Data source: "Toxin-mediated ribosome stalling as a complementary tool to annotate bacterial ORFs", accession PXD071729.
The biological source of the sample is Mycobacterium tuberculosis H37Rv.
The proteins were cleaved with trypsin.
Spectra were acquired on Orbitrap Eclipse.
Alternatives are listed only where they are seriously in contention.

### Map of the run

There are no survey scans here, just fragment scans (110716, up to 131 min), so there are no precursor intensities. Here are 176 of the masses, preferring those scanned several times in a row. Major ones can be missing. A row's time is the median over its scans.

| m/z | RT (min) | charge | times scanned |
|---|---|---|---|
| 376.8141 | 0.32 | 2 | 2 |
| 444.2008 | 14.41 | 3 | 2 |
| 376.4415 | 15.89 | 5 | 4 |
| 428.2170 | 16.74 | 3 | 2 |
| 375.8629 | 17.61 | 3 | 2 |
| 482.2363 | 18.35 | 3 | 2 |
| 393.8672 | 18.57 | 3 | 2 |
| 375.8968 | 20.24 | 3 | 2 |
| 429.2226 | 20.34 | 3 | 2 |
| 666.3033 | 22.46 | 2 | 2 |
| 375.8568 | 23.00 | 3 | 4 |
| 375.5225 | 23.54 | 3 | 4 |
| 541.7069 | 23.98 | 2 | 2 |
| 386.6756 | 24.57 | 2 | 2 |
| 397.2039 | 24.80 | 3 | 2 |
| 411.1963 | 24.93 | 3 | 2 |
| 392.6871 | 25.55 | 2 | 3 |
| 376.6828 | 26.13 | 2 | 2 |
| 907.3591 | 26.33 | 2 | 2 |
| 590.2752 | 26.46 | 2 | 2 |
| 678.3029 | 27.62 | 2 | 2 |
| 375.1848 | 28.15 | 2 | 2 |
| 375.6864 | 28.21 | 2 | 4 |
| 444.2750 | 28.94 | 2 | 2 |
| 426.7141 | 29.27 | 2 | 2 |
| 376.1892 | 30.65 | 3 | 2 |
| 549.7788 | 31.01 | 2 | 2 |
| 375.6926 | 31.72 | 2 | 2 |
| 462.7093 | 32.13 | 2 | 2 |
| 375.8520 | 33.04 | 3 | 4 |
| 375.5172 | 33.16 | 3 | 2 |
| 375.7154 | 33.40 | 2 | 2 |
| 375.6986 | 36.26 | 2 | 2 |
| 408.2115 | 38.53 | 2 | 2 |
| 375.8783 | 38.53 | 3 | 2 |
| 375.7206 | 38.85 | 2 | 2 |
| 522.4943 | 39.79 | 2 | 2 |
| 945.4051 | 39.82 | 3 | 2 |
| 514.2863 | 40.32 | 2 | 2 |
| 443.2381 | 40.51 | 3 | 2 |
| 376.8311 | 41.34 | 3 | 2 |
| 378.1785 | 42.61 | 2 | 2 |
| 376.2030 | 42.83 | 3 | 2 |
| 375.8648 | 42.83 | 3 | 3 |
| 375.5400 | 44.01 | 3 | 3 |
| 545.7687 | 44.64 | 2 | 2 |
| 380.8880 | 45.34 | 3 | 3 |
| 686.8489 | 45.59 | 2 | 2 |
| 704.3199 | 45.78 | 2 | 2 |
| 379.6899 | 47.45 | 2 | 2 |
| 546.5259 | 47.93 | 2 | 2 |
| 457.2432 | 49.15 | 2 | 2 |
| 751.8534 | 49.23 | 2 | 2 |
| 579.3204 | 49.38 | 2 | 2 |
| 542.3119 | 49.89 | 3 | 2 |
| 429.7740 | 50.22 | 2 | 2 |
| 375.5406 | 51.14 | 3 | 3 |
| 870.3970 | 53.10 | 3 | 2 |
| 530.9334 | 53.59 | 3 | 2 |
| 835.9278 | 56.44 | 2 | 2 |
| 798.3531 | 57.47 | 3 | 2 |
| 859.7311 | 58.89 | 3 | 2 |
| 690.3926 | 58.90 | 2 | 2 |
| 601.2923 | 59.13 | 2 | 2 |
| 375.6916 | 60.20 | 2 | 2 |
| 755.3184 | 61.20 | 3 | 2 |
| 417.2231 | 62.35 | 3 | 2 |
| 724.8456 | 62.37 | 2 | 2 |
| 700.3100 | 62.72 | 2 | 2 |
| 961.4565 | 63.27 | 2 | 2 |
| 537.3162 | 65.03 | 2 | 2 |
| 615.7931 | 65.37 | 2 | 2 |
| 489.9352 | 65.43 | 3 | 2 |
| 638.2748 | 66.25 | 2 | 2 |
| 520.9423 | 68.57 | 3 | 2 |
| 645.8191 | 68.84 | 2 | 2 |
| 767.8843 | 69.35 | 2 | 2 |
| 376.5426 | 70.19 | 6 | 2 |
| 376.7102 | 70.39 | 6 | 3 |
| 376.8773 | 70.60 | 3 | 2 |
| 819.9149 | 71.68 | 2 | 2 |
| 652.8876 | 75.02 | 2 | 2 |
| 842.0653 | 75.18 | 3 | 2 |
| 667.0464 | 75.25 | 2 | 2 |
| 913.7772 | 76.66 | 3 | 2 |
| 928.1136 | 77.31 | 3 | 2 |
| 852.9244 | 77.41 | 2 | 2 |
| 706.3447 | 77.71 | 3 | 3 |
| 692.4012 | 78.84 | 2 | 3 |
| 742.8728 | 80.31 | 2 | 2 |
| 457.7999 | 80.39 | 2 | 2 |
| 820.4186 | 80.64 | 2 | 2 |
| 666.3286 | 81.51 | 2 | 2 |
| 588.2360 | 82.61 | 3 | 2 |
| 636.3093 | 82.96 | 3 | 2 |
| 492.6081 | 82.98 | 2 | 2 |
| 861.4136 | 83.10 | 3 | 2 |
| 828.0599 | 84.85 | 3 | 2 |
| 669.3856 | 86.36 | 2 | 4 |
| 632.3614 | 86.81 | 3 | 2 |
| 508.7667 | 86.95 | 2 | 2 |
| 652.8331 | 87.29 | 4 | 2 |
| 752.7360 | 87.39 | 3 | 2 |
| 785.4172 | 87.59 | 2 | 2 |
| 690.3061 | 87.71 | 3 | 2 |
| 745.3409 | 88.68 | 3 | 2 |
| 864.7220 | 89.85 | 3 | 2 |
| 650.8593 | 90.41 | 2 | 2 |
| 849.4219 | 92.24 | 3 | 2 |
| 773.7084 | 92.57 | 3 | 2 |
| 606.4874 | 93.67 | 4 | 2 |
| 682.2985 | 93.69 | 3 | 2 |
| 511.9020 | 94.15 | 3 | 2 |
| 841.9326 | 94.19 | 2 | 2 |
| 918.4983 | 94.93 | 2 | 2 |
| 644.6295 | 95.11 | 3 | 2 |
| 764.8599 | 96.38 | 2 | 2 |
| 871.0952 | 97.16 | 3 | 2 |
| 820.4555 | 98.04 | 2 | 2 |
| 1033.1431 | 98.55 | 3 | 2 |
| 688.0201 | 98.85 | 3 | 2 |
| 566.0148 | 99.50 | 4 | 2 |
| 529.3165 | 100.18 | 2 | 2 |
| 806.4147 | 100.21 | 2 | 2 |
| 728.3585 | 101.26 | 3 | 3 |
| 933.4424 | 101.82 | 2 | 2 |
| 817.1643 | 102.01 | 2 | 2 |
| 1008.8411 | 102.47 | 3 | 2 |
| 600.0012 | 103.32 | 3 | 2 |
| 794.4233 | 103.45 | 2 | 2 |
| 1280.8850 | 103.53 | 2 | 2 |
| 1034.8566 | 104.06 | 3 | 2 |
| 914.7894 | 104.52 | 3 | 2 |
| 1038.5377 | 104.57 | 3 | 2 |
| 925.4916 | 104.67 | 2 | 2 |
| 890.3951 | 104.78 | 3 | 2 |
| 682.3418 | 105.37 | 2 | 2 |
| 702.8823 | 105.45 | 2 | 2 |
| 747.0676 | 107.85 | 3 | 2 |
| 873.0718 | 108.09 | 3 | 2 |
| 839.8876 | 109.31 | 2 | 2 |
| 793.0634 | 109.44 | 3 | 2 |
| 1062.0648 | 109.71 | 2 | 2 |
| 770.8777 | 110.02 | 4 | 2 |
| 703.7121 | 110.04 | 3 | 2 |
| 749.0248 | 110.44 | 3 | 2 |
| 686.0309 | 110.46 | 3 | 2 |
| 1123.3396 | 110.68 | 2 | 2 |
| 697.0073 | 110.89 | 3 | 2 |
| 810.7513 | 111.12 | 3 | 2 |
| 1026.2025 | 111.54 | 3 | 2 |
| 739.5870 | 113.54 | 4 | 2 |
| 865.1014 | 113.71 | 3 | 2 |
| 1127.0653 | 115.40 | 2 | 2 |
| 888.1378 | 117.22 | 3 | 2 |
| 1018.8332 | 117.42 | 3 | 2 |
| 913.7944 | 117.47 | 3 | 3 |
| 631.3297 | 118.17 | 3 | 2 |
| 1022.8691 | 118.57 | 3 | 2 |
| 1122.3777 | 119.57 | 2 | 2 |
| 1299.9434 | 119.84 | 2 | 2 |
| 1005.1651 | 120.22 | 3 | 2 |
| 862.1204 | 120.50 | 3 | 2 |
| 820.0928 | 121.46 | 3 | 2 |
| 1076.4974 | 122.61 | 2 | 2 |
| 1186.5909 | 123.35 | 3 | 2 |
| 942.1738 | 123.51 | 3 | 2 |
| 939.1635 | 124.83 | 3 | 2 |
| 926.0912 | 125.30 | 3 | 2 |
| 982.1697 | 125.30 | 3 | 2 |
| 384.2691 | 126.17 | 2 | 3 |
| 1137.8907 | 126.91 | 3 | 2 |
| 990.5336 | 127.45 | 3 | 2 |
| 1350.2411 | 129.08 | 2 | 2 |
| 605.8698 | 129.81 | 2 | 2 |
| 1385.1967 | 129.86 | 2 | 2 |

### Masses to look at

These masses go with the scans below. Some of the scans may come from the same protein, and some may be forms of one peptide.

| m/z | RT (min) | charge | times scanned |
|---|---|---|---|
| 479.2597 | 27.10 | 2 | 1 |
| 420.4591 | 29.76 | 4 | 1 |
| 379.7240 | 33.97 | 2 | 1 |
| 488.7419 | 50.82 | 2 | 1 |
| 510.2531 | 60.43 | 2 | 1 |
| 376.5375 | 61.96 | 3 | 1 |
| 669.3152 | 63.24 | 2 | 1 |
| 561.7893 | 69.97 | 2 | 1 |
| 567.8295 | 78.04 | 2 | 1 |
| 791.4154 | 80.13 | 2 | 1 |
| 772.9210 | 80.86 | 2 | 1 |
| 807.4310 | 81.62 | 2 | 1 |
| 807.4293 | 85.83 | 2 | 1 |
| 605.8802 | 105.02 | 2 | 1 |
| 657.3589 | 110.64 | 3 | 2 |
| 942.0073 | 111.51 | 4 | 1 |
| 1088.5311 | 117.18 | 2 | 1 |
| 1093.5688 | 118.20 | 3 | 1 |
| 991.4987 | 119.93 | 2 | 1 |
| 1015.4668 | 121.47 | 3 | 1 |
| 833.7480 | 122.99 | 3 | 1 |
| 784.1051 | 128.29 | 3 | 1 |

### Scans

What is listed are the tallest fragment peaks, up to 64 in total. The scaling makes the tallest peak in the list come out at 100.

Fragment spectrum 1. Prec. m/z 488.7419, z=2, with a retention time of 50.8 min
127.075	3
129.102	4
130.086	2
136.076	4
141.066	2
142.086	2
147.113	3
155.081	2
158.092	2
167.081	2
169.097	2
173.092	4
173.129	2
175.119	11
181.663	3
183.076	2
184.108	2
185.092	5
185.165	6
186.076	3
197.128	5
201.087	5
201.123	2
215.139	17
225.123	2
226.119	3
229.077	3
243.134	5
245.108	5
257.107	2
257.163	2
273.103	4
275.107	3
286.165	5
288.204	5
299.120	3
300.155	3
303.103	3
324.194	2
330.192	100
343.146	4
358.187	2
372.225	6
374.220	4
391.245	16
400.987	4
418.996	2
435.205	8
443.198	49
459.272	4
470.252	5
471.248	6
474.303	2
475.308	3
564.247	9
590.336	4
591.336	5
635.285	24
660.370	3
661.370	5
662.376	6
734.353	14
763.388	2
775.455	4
Matches:
* ELVAEMER: 99%
Source protein: Possible transcriptional regulatory protein (Probably TetR-family) (Rv3160c, O53310)
Ions assigned: y1-NH3+ (158.092); y1+ (175.119); a2+ (215.139); b2-H2O+ (225.123); b2+ (243.134); internal-VAE (300.155); b3-H2O+ (324.194); y3+ (435.205); y4+ (564.247); y5+ (635.285); y6+ (734.353)

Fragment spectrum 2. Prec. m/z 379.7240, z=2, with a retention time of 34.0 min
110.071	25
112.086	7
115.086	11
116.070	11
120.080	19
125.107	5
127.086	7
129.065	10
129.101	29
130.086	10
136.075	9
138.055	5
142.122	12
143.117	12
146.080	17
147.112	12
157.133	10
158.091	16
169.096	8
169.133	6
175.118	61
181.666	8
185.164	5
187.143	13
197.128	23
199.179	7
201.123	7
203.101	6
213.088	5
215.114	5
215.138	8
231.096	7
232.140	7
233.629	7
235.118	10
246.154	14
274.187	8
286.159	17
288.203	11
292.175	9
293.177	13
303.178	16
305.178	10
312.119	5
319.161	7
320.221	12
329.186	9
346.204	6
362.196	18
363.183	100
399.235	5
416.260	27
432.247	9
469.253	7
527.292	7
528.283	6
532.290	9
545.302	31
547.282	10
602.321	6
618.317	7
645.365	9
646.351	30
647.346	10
Matches:
* LAAAIGDK: 90%
Source protein: Glycosyltransferase involved in cell wall biogenesis (Rv0540, O06406)
Ions assigned: y1-H2O+ (129.101); y1-NH3+ (130.086); y1+ (147.112); a2+ (157.133); y3+ (319.161); y4+ (432.247); y7+ (645.365)

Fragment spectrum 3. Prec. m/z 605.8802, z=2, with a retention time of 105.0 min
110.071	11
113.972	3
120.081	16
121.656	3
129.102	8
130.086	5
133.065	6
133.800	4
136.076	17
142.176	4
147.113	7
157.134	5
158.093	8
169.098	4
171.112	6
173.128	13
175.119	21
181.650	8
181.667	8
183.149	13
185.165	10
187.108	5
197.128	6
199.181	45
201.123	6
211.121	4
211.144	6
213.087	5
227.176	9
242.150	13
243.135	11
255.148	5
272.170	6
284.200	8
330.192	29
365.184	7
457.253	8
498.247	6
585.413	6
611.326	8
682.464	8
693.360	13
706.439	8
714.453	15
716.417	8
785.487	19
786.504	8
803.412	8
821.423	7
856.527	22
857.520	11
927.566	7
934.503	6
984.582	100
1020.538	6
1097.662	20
Matches:
* ILGAAAELIALR: 99%
Source protein: Possible transcriptional regulatory protein (Probably TetR-family) (Rv3160c, O53310)
Ions assigned: y1-NH3+ (158.093); internal-LG (171.112); y1+ (175.119); a2+ (199.181); b2+ (227.176); internal-LGA (242.150); internal-EL (243.135); b3+ (284.200); y5+ (585.413); y6+ (714.453); y7+ (785.487); y8+ (856.527); y9+ (927.566); y10+ (984.582); y11+ (1097.662)

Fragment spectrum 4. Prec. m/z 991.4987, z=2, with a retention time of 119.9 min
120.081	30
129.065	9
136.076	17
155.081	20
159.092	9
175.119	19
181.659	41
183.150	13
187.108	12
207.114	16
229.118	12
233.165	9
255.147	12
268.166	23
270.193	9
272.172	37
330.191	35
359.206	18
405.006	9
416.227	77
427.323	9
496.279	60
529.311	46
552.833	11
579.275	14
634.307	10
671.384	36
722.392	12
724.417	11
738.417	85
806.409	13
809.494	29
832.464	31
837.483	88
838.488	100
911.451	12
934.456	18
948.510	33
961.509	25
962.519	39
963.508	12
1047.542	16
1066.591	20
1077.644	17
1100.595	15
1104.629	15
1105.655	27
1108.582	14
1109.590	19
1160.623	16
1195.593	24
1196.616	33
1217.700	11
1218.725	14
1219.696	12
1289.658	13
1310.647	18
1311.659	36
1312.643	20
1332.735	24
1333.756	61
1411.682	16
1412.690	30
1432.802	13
Matches: no confident match

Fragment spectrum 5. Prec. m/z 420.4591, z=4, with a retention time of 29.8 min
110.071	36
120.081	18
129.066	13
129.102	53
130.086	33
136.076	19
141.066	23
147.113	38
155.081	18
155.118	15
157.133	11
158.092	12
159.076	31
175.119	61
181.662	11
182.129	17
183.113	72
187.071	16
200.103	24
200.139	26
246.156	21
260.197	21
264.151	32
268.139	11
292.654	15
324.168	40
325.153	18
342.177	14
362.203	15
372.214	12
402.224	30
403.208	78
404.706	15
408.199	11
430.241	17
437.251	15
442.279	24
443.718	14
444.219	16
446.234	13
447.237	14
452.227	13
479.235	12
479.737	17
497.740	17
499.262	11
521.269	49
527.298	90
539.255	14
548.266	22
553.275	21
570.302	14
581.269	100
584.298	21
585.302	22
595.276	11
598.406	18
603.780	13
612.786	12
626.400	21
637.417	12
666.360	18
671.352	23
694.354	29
Matches:
* QVNLETGEHTAHSQK: 99%
Source protein: Probable conserved membrane protein (Rv0347, O06298)
Ions assigned: Imm-H (110.071); y1-H2O+ (129.102); y1-NH3+ (130.086); y1+ (147.113); a2+ (200.139); b3-H2O+ (324.168); b3-NH3+ (325.153); b3+ (342.177); y3+ (362.203); y7++ (404.706); b4-H2O+ (437.251); y9++ (497.740); y4+ (499.262); y10-H2O++ (539.255); y10++ (548.266); y5-NH3+ (553.275); y5+ (570.302); b5+ (584.298); y11-H2O++ (603.780); y11++ (612.786); y6+ (671.352)

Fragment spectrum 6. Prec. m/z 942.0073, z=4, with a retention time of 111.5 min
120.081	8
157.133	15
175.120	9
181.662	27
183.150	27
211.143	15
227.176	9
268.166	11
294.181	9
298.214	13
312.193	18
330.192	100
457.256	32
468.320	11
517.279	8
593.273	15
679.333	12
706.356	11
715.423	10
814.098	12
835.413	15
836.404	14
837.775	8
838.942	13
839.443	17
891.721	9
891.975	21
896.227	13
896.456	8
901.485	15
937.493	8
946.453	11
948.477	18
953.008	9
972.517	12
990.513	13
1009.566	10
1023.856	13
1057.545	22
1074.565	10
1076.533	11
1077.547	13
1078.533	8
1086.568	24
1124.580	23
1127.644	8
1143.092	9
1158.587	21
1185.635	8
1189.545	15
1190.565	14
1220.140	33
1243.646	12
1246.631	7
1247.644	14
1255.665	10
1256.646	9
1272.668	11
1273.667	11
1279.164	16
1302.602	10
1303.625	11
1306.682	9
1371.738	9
Matches:
* ALPLTSLTSAAQTAPGHMLGGLPLGHSVNAGSGINNALR: 90%
Source protein: PE family protein (PPE60, A0A0U0QNM7)
Ions assigned: a2+ (157.133); y1+ (175.120); internal-GLP (268.166); internal-PLT-H2O (294.181); internal-PLT (312.193); y17++ (838.942); y17++ M+1 (839.443); y9+ (901.485); y29+++ (937.493); y10+ (972.517); y32+++ (1023.856); y22++ (1074.565); y11+ (1086.568); y23++ (1143.092); y12+ (1185.635); y25++ (1220.140); y26-H2O++ (1246.631); b13+ (1255.665); y13+ (1272.668); y13+ M+1 (1273.667)

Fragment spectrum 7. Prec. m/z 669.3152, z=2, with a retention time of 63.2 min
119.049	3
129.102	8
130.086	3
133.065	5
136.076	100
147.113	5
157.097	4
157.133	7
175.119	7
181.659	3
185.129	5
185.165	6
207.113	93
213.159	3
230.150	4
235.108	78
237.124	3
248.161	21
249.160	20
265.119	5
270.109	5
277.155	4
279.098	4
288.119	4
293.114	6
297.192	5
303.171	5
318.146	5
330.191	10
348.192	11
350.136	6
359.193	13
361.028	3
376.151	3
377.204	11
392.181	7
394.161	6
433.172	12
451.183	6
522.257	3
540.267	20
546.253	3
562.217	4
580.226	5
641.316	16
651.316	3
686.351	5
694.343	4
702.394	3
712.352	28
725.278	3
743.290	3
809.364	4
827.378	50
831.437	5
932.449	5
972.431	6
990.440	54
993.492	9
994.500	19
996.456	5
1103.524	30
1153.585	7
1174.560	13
Matches:
* M(ox)VAGLETLDC(cam)GR: 90%
Source protein: Trehalose import ATP-binding protein SugC (Rv2038c, O53482)
Ions assigned: y1+ (175.119); b3+ (318.146); y10++ (546.253); b8+ (831.437)

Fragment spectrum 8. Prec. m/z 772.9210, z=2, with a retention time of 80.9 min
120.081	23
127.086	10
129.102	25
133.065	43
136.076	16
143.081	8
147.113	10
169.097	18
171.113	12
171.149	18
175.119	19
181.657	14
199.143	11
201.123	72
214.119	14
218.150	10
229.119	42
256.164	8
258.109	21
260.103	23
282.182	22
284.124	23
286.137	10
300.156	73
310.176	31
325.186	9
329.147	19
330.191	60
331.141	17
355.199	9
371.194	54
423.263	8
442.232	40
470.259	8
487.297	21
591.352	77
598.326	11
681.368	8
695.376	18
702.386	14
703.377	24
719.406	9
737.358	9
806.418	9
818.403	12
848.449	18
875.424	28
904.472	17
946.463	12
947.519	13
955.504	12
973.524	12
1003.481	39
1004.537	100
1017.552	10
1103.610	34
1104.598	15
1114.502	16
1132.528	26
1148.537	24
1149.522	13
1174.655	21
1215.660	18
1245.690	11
Matches:
* DIAAAVGVEQPAIYK: 99%
Source protein: Possible transcriptional regulatory protein (Probably TetR-family) (Rv3160c, O53310)
Ions assigned: y1-H2O+ (129.102); Imm-Y (136.076); internal-AA (143.081); y1+ (147.113); internal-PA (169.097); internal-AV (171.113); a2+ (201.123); internal-AAA (214.119); b2+ (229.119); internal-IAA (256.164); internal-EQ (258.109); internal-PAI (282.182); b3+ (300.156); y2+ (310.176); b4+ (371.194); y3+ (423.263); b5+ (442.232); y5+ (591.352); b7+ (598.326); y6-NH3+ (702.386); y6+ (719.406); y7+ (848.449); y8+ (947.519); y9+ (1004.537); y10+ (1103.610); y11+ (1174.655); y12+ (1245.690)

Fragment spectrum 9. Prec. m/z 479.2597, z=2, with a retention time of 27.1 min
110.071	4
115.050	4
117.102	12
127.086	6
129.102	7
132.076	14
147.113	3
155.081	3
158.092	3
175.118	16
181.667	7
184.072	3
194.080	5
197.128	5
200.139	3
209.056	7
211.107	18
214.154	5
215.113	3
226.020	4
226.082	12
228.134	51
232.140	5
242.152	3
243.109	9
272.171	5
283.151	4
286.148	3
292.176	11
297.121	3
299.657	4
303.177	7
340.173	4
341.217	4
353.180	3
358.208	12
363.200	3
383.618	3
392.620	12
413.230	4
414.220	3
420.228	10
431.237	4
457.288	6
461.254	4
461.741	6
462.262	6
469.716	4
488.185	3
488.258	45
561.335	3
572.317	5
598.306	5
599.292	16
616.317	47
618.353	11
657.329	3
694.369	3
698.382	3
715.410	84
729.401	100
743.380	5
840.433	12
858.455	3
Matches:
* NQPGVVSTR: 99%
Source protein: Peptide methionine sulfoxide reductase MsrA (msrA, P9WJM5)
Ions assigned: y1-NH3+ (158.092); y1+ (175.118); a2+ (215.113); b2-NH3+ (226.082); b2+ (243.109); y7++ (358.208); y3+ (363.200); y8-H2O++ (413.230); y4+ (462.262); y5+ (561.335); y6+ (618.353); y7-NH3+ (698.382); y7+ (715.410)
Probable second peptide in the scan: VQIQGQAGR (2+), giving b2+ (228.134); y2+ (232.140); y3+ (303.177); b3+ (341.217); y4+ (431.237); y5+ (488.258); y6+ (616.317); y7+ (729.401)

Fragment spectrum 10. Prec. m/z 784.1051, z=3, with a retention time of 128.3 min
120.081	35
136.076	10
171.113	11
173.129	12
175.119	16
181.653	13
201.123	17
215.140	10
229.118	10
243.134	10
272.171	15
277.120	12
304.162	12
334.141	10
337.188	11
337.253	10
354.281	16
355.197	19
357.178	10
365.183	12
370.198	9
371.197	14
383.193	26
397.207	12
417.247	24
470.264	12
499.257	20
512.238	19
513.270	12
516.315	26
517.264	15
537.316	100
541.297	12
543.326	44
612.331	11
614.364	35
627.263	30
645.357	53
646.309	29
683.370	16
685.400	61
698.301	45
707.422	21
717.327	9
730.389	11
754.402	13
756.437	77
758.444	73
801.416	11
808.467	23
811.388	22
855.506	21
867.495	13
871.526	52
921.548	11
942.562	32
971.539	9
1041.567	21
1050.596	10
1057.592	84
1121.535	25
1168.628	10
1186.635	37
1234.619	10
Matches:
* VAADIAAAALLDTLDAVAAAPVTAR: 99%
Source protein: Glycosyltransferase involved in cell wall biogenesis (Rv0540, O06406)
Ions assigned: b2+ (171.113); y1+ (175.119); y5++ (272.171); b4+ (357.178); b5+ (470.264); b6+ (541.297); y5+ (543.326); b7+ (612.331); y6+ (614.364); b8+ (683.370); y7+ (685.400); b9+ (754.402); y8+ (756.437); y9+ (855.506); b10+ (867.495); y11+ (1041.567)

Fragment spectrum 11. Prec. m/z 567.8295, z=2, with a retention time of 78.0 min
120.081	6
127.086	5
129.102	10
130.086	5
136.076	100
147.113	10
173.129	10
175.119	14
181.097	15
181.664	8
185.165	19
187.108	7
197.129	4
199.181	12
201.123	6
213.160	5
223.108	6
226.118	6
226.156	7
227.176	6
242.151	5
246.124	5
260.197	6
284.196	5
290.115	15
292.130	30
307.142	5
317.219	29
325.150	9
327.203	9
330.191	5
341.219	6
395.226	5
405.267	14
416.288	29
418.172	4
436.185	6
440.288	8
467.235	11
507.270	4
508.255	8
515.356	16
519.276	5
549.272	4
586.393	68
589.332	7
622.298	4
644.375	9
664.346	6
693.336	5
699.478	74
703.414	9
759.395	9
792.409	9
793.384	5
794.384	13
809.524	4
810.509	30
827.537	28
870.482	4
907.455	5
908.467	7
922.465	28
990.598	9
Matches:
* GSYQIAVVGLK: 99%
Source protein: ESX-1 secretion-associated protein EspI (espI, P9WJC5)
Ions assigned: y1-H2O+ (129.102); y1-NH3+ (130.086); Imm-Y (136.076); y1+ (147.113); internal-QI (242.151); y2+ (260.197); internal-IAV (284.196); b3-H2O+ (290.115); internal-YQ (292.130); y3+ (317.219); internal-AVVG (327.203); y4+ (416.288); b4-H2O+ (418.172); b4+ (436.185); y5+ (515.356); b5+ (549.272); y6+ (586.393); y7+ (699.478); y8-NH3+ (810.509); y8+ (827.537); y9+ (990.598)

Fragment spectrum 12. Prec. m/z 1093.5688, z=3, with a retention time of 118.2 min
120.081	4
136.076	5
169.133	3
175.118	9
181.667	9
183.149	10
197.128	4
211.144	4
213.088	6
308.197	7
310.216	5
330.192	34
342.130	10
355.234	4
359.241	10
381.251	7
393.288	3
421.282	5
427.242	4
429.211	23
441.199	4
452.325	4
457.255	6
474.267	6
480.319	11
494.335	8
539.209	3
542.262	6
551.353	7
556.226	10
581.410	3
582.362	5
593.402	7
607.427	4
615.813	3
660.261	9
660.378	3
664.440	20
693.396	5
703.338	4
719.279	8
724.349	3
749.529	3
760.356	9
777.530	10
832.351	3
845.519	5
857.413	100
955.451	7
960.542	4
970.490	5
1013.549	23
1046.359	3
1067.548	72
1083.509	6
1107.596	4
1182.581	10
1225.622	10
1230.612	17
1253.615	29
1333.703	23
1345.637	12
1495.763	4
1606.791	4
Matches:
* TDDRGDPVVQVAPPLISGQPEFDTIETILR: 90%
Source protein: Probable aminotransferase Rv3329 (Rv3329, O53379)
Ions assigned: Imm-F (120.081); y1+ (175.118); internal-PPL (308.197); internal-PPLI (421.282); b10++ (542.262); b6+ (660.261); y7+ (845.519); b9+ (955.451); y8+ (960.542); y18++ (1013.549); b10+ (1083.509); y9+ (1107.596); b11+ (1182.581); a12+ (1225.622); b12+ (1253.615); y11+ (1333.703)
Probable second peptide in the scan: LGIPVIAILDTNC(cam)DPDEVDYPIPGNDDAIR (3+), giving y3+ (359.241); b4+ (381.251); y4+ (474.267); b5+ (480.319); b6+ (593.402); b7+ (664.440); y6+ (703.338); y7+ (760.356); b8+ (777.530); y8+ (857.413); y10+ (1067.548); y11+ (1230.612); y12+ (1345.637)

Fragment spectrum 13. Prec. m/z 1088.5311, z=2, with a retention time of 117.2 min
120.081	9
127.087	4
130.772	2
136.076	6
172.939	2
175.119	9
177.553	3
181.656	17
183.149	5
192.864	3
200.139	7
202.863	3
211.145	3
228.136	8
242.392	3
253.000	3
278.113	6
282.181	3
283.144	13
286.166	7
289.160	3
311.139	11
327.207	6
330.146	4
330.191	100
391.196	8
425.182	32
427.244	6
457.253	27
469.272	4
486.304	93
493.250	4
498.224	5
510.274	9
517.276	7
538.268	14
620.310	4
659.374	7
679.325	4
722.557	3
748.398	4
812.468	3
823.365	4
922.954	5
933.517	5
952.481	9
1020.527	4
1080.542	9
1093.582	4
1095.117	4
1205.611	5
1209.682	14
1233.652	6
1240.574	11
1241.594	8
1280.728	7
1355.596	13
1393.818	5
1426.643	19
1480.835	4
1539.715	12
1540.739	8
Matches:
* FYNLVLADC(cam)GAGFFDPLTR: 99%
Source protein: ESX-1 secretion-associated protein EspI (espI, P9WJC5)
Ions assigned: Imm-F (120.081); Imm-Y (136.076); y1+ (175.119); internal-PL-CO (183.149); internal-NL-CO (200.139); internal-PL (211.145); internal-NL (228.136); internal-YN (278.113); a2+ (283.144); b2+ (311.139); internal-YNL (391.196); b3+ (425.182); y4-NH3+ (469.272); y4+ (486.304); a4+ (510.274); b4+ (538.268); b5-NH3+ (620.310); y6+ (748.398); y8+ (952.481); y10+ (1080.542); y11+ (1240.574); y12+ (1355.596); y13+ (1426.643); y14+ (1539.715)

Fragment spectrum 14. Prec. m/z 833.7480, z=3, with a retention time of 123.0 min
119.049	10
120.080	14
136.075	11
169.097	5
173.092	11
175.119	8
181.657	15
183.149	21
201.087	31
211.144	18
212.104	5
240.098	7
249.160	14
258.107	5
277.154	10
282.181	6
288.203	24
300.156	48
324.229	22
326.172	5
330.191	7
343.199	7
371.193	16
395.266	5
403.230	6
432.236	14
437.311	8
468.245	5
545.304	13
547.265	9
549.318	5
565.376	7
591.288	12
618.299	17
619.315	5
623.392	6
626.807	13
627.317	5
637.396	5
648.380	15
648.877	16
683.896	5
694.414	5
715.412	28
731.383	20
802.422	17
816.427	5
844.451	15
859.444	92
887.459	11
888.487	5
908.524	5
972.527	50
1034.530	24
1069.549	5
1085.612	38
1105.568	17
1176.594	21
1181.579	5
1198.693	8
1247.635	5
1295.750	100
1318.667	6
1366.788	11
Matches:
* IYAGAGSGPLFM(ox)AAAAW(kyn)EGLAADLR: 90%
Source protein: Uncharacterized PPE family protein PPE38 (PPE38, P9WHZ9)
Ions assigned: Imm-F (120.080); Imm-Y (136.075); y1+ (175.119); a2+ (249.160); internal-AAD (258.107); b2+ (277.154); y2+ (288.203); internal-EGL (300.156); internal-EGLA (371.193); y3+ (403.230); y5+ (545.304); y7+ (715.412); y8+ (844.451); b10+ (887.459); b11+ (1034.530); y10+ (1105.568); y11+ (1176.594); b12+ (1181.579); y12+ (1247.635); y13+ (1318.667)

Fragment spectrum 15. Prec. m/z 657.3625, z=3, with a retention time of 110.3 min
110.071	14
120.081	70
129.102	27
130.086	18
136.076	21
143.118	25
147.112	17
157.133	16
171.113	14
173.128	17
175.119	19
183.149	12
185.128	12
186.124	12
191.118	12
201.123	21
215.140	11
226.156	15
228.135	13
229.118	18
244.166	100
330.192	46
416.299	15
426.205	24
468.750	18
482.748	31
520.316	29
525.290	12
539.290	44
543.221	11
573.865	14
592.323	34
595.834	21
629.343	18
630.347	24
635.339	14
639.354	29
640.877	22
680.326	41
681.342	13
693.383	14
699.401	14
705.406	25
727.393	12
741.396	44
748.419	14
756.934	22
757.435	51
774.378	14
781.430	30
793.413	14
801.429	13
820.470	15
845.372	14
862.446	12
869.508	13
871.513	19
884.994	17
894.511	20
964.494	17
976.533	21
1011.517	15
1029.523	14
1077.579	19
Matches:
* HIAAGTEISLDLLDPIYK selected as M+1: 90%
Source protein: ESX-1 secretion-associated protein EspI (espI, P9WJC5)
Ions assigned: Imm-H (110.071); y1-H2O+ (129.102); y1-NH3+ (130.086); Imm-Y (136.076); y1+ (147.112); y4+ (520.316); y5+ (635.339); b7+ (680.326); y6+ (748.419); b8+ (793.413); b9-H2O+ (862.446); y8+ (976.533)

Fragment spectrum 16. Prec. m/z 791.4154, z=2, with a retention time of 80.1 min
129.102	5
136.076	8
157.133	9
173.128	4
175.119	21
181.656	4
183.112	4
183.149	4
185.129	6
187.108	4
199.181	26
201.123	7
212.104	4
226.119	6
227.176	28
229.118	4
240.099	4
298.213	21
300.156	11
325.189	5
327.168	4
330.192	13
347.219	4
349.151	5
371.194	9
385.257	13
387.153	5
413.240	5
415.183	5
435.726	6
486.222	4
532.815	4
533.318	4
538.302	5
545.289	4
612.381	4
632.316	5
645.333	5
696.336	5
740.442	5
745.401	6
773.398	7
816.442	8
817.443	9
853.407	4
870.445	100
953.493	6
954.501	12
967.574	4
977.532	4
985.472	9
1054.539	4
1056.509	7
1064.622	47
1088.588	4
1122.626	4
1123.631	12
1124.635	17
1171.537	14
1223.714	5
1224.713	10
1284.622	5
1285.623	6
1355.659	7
Matches:
* ILALDADPGAGNLADR: 99%
Source protein: ESX-1 secretion-associated protein EspI (espI, P9WJC5)
Ions assigned: internal-LA-CO (157.133); y1+ (175.119); internal-LA (185.129); a2+ (199.181); internal-LD-CO (201.123); internal-PGA (226.119); b2+ (227.176); internal-LD (229.118); b3+ (298.213); internal-ALD (300.156); internal-ALDA (371.194); internal-LALD (413.240); internal-LDAD (415.183); y9++ (435.726); y6+ (645.333); y8+ (773.398); y9+ (870.445); y10+ (985.472); y11+ (1056.509); y12+ (1171.537); y13+ (1284.622); y13+ M+1 (1285.623); y14+ (1355.659)
Probable second peptide in the scan: DVDGQLHALSPIC(cam)R (2+), giving b4+ (387.153); y4+ (545.289); y5+ (632.316); y6+ (745.401); y7+ (816.442)

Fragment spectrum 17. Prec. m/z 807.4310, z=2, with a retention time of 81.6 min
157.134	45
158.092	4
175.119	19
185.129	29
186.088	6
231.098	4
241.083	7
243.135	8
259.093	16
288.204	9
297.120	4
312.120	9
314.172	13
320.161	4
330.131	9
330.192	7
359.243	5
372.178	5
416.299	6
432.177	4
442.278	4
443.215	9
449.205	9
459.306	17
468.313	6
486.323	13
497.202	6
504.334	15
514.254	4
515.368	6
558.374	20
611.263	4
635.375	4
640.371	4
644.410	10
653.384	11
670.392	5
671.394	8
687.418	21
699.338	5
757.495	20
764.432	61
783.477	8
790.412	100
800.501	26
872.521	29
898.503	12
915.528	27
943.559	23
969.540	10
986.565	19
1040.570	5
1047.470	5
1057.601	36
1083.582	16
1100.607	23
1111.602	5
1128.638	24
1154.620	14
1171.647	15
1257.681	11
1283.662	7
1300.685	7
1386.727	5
Matches:
* ALVGLIETGQGEGDVR: 60%
Source protein: Possible transcriptional regulatory protein (Probably TetR-family) (Rv3160c, O53310), if the peptide is right
Ions assigned: a2+ (157.134); y1-NH3+ (158.092); y1+ (175.119); b2+ (185.129); y10+ (1047.470)

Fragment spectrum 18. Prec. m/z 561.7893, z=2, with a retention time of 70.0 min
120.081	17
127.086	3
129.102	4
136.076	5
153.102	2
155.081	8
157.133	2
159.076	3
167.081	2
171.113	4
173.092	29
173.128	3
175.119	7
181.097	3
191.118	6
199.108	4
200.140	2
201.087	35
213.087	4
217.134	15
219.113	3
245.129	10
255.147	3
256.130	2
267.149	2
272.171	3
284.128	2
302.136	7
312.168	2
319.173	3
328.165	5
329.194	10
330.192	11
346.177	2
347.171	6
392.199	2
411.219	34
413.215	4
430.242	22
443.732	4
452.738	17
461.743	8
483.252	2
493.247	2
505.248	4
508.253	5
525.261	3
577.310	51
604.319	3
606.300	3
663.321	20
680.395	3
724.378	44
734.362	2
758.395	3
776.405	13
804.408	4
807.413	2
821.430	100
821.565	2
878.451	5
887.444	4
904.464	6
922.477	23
Matches:
* FAQLGTWSGR: 99%
Source protein: Conserved protein (Rv3169, O53319)
Ions assigned: Imm-F (120.081); y1+ (175.119); a2+ (191.118); b2+ (219.113); y3+ (319.173); b3+ (347.171); y8-H2O++ (443.732); y8++ (452.738); y4+ (505.248); y5+ (606.300); y6+ (663.321); y7-H2O+ (758.395); y7+ (776.405); b7+ (804.408); y8-NH3+ (887.444); y8+ (904.464)
Probable second peptide in the scan: AETPFFTGPR (2+), giving b2+ (201.087); y2+ (272.171); b3+ (302.136); y3+ (329.194); y4+ (430.242); y5+ (577.310); y6+ (724.378); y7+ (821.430); y8+ (922.477)

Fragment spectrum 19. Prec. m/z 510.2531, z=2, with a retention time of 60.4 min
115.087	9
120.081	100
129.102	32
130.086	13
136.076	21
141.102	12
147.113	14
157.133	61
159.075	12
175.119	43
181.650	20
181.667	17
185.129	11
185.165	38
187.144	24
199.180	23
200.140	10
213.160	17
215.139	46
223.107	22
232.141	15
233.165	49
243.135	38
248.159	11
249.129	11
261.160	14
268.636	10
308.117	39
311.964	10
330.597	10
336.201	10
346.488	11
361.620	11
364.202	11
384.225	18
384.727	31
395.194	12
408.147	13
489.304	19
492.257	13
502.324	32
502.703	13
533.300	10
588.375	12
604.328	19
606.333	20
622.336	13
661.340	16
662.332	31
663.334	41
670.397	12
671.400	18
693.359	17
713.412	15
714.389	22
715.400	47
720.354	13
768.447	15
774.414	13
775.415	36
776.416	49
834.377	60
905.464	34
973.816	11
Matches: no confident match

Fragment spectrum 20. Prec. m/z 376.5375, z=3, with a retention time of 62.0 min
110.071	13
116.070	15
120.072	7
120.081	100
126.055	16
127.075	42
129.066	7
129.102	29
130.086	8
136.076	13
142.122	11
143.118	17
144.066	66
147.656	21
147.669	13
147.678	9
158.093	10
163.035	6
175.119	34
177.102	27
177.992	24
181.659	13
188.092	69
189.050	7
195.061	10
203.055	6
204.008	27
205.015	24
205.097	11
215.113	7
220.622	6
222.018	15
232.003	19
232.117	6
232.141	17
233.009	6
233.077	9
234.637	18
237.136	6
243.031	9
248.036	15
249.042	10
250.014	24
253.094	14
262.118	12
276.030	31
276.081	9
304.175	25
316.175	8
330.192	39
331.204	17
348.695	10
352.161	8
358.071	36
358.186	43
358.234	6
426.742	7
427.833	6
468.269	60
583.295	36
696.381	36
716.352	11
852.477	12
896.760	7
Matches:
* AGFGVIDHVGR: 99%
Source protein: Conserved protein (Rv3169, O53319)
Ions assigned: Imm-H (110.071); Imm-F (120.081); b2+ (129.066); y1-NH3+ (158.093); y1+ (175.119); y2-NH3+ (215.113); y2+ (232.141); y4++ (234.637); internal-GFG (262.118); y3+ (331.204); y6++ (348.695); internal-DHV (352.161); y8++ (426.742); y4+ (468.269); y5+ (583.295); y6+ (696.381); y8+ (852.477)

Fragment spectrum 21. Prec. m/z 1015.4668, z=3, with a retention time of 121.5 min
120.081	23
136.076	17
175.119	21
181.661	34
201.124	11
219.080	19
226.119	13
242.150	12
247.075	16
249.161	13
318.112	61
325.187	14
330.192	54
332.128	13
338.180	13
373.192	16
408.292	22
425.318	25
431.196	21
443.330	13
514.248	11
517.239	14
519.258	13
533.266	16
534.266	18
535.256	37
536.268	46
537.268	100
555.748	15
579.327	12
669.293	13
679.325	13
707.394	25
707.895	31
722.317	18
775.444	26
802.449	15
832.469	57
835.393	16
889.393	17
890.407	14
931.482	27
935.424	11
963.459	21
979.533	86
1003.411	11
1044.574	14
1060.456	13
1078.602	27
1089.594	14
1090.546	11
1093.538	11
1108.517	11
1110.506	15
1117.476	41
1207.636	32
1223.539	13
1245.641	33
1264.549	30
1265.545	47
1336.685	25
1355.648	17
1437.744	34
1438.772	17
Matches:
* LYSSEAATDVAMEAVQLFGGNGYMAEYR selected as M+1: 90%
Source protein: Probable acyl-CoA dehydrogenase FadE21 (fadE21, I6XFA9)
Ions assigned: Imm-F (120.081); Imm-Y (136.076); y1+ (175.119); a2+ (249.161); y2+ (338.180); y5+ (669.293); y7+ (889.393); y9+ (1060.456); b11+ (1108.517); y10+ (1117.476); y11+ (1264.549); y11+ M+1 (1265.545)

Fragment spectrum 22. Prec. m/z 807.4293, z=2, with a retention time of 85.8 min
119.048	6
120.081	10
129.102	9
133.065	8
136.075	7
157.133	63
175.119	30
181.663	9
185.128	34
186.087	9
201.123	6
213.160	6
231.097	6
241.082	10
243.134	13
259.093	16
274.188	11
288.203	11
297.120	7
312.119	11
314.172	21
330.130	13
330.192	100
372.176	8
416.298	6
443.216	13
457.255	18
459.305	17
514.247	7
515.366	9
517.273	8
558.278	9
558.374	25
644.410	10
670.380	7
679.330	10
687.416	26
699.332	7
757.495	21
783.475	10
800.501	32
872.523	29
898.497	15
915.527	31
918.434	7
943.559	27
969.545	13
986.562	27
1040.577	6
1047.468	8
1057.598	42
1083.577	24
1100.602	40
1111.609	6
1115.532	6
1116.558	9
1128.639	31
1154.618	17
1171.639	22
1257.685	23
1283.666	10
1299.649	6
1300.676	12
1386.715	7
Matches:
* ALVGLIETGQGEGDVR: 90%
Source protein: Possible transcriptional regulatory protein (Probably TetR-family) (Rv3160c, O53310)
Ions assigned: a2+ (157.133); y1+ (175.119); b2+ (185.128); y2+ (274.188); y9+ (918.434); y10+ (1047.468)

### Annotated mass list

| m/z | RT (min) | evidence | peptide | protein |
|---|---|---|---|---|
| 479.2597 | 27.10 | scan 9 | NQPGVVSTR | msrA |
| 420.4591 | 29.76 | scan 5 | QVNLETGEHTAHSQK | Probable conserved membrane protein (O06298) |
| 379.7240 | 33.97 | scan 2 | LAAAIGDK | Glycosyltransferase involved in cell wall biogenesis (O06406) |
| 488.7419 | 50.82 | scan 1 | ELVAEMER | Possible transcriptional regulatory protein (Probably TetR-family) (O53310) |
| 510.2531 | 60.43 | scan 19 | unknown | - |
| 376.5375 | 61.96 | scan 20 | AGFGVIDHVGR | Conserved protein (O53319) |
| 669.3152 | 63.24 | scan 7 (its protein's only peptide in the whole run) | M(ox)VAGLETLDC(cam)GR | Trehalose import ATP-binding protein SugC (O53482) (rests on one peptide) |
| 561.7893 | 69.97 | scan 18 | FAQLGTWSGR | Conserved protein (O53319) |
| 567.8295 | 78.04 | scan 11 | GSYQIAVVGLK | espI |
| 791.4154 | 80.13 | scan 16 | ILALDADPGAGNLADR | espI |
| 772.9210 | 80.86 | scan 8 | DIAAAVGVEQPAIYK | Possible transcriptional regulatory protein (Probably TetR-family) (O53310) |
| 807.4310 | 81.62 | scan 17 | ALVGLIETGQGEGDVR (uncertain) | Possible transcriptional regulatory protein (Probably TetR-family) (O53310), if the peptide is right |
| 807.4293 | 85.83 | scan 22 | ALVGLIETGQGEGDVR | Possible transcriptional regulatory protein (Probably TetR-family) (O53310) |
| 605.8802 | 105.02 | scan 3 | ILGAAAELIALR | Possible transcriptional regulatory protein (Probably TetR-family) (O53310) |
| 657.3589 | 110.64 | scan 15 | HIAAGTEISLDLLDPIYK selected as M+1 | espI |
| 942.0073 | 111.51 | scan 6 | ALPLTSLTSAAQTAPGHMLGGLPLGHSVNAGSGINNALR | PPE60 |
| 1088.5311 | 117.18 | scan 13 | FYNLVLADC(cam)GAGFFDPLTR | espI |
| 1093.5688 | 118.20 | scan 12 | TDDRGDPVVQVAPPLISGQPEFDTIETILR | Rv3329 |
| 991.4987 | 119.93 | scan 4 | unknown | - |
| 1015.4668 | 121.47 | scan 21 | LYSSEAATDVAMEAVQLFGGNGYMAEYR selected as M+1 | fadE21 |
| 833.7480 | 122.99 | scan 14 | IYAGAGSGPLFM(ox)AAAAW(kyn)EGLAADLR | PPE38 |
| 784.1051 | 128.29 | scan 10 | VAADIAAAALLDTLDAVAAAPVTAR | Glycosyltransferase involved in cell wall biogenesis (O06406) |

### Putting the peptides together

- Scans 1, 3, 8 and 22: 4 peptides of Possible transcriptional regulatory protein (Probably TetR-family) (Rv3160c, O53310). These scans cover residues 15-26, 35-49 and 124-147 of its 213 residues. Scan 17 may belong here too.
- Scans 2 and 10: 2 peptides of Glycosyltransferase involved in cell wall biogenesis (Rv0540, O06406). These scans cover residues 24-56 of its 220 residues.
- Scans 11, 13, 15 and 16: 4 peptides of ESX-1 secretion-associated protein EspI (espI, P9WJC5). These scans cover residues 415-425, 449-464, 529-547 and 629-646 of its 666 residues.
- Scans 18 and 20: 2 peptides of Conserved protein (Rv3169, O53319). These scans cover residues 147-156 and 326-336 of its 374 residues.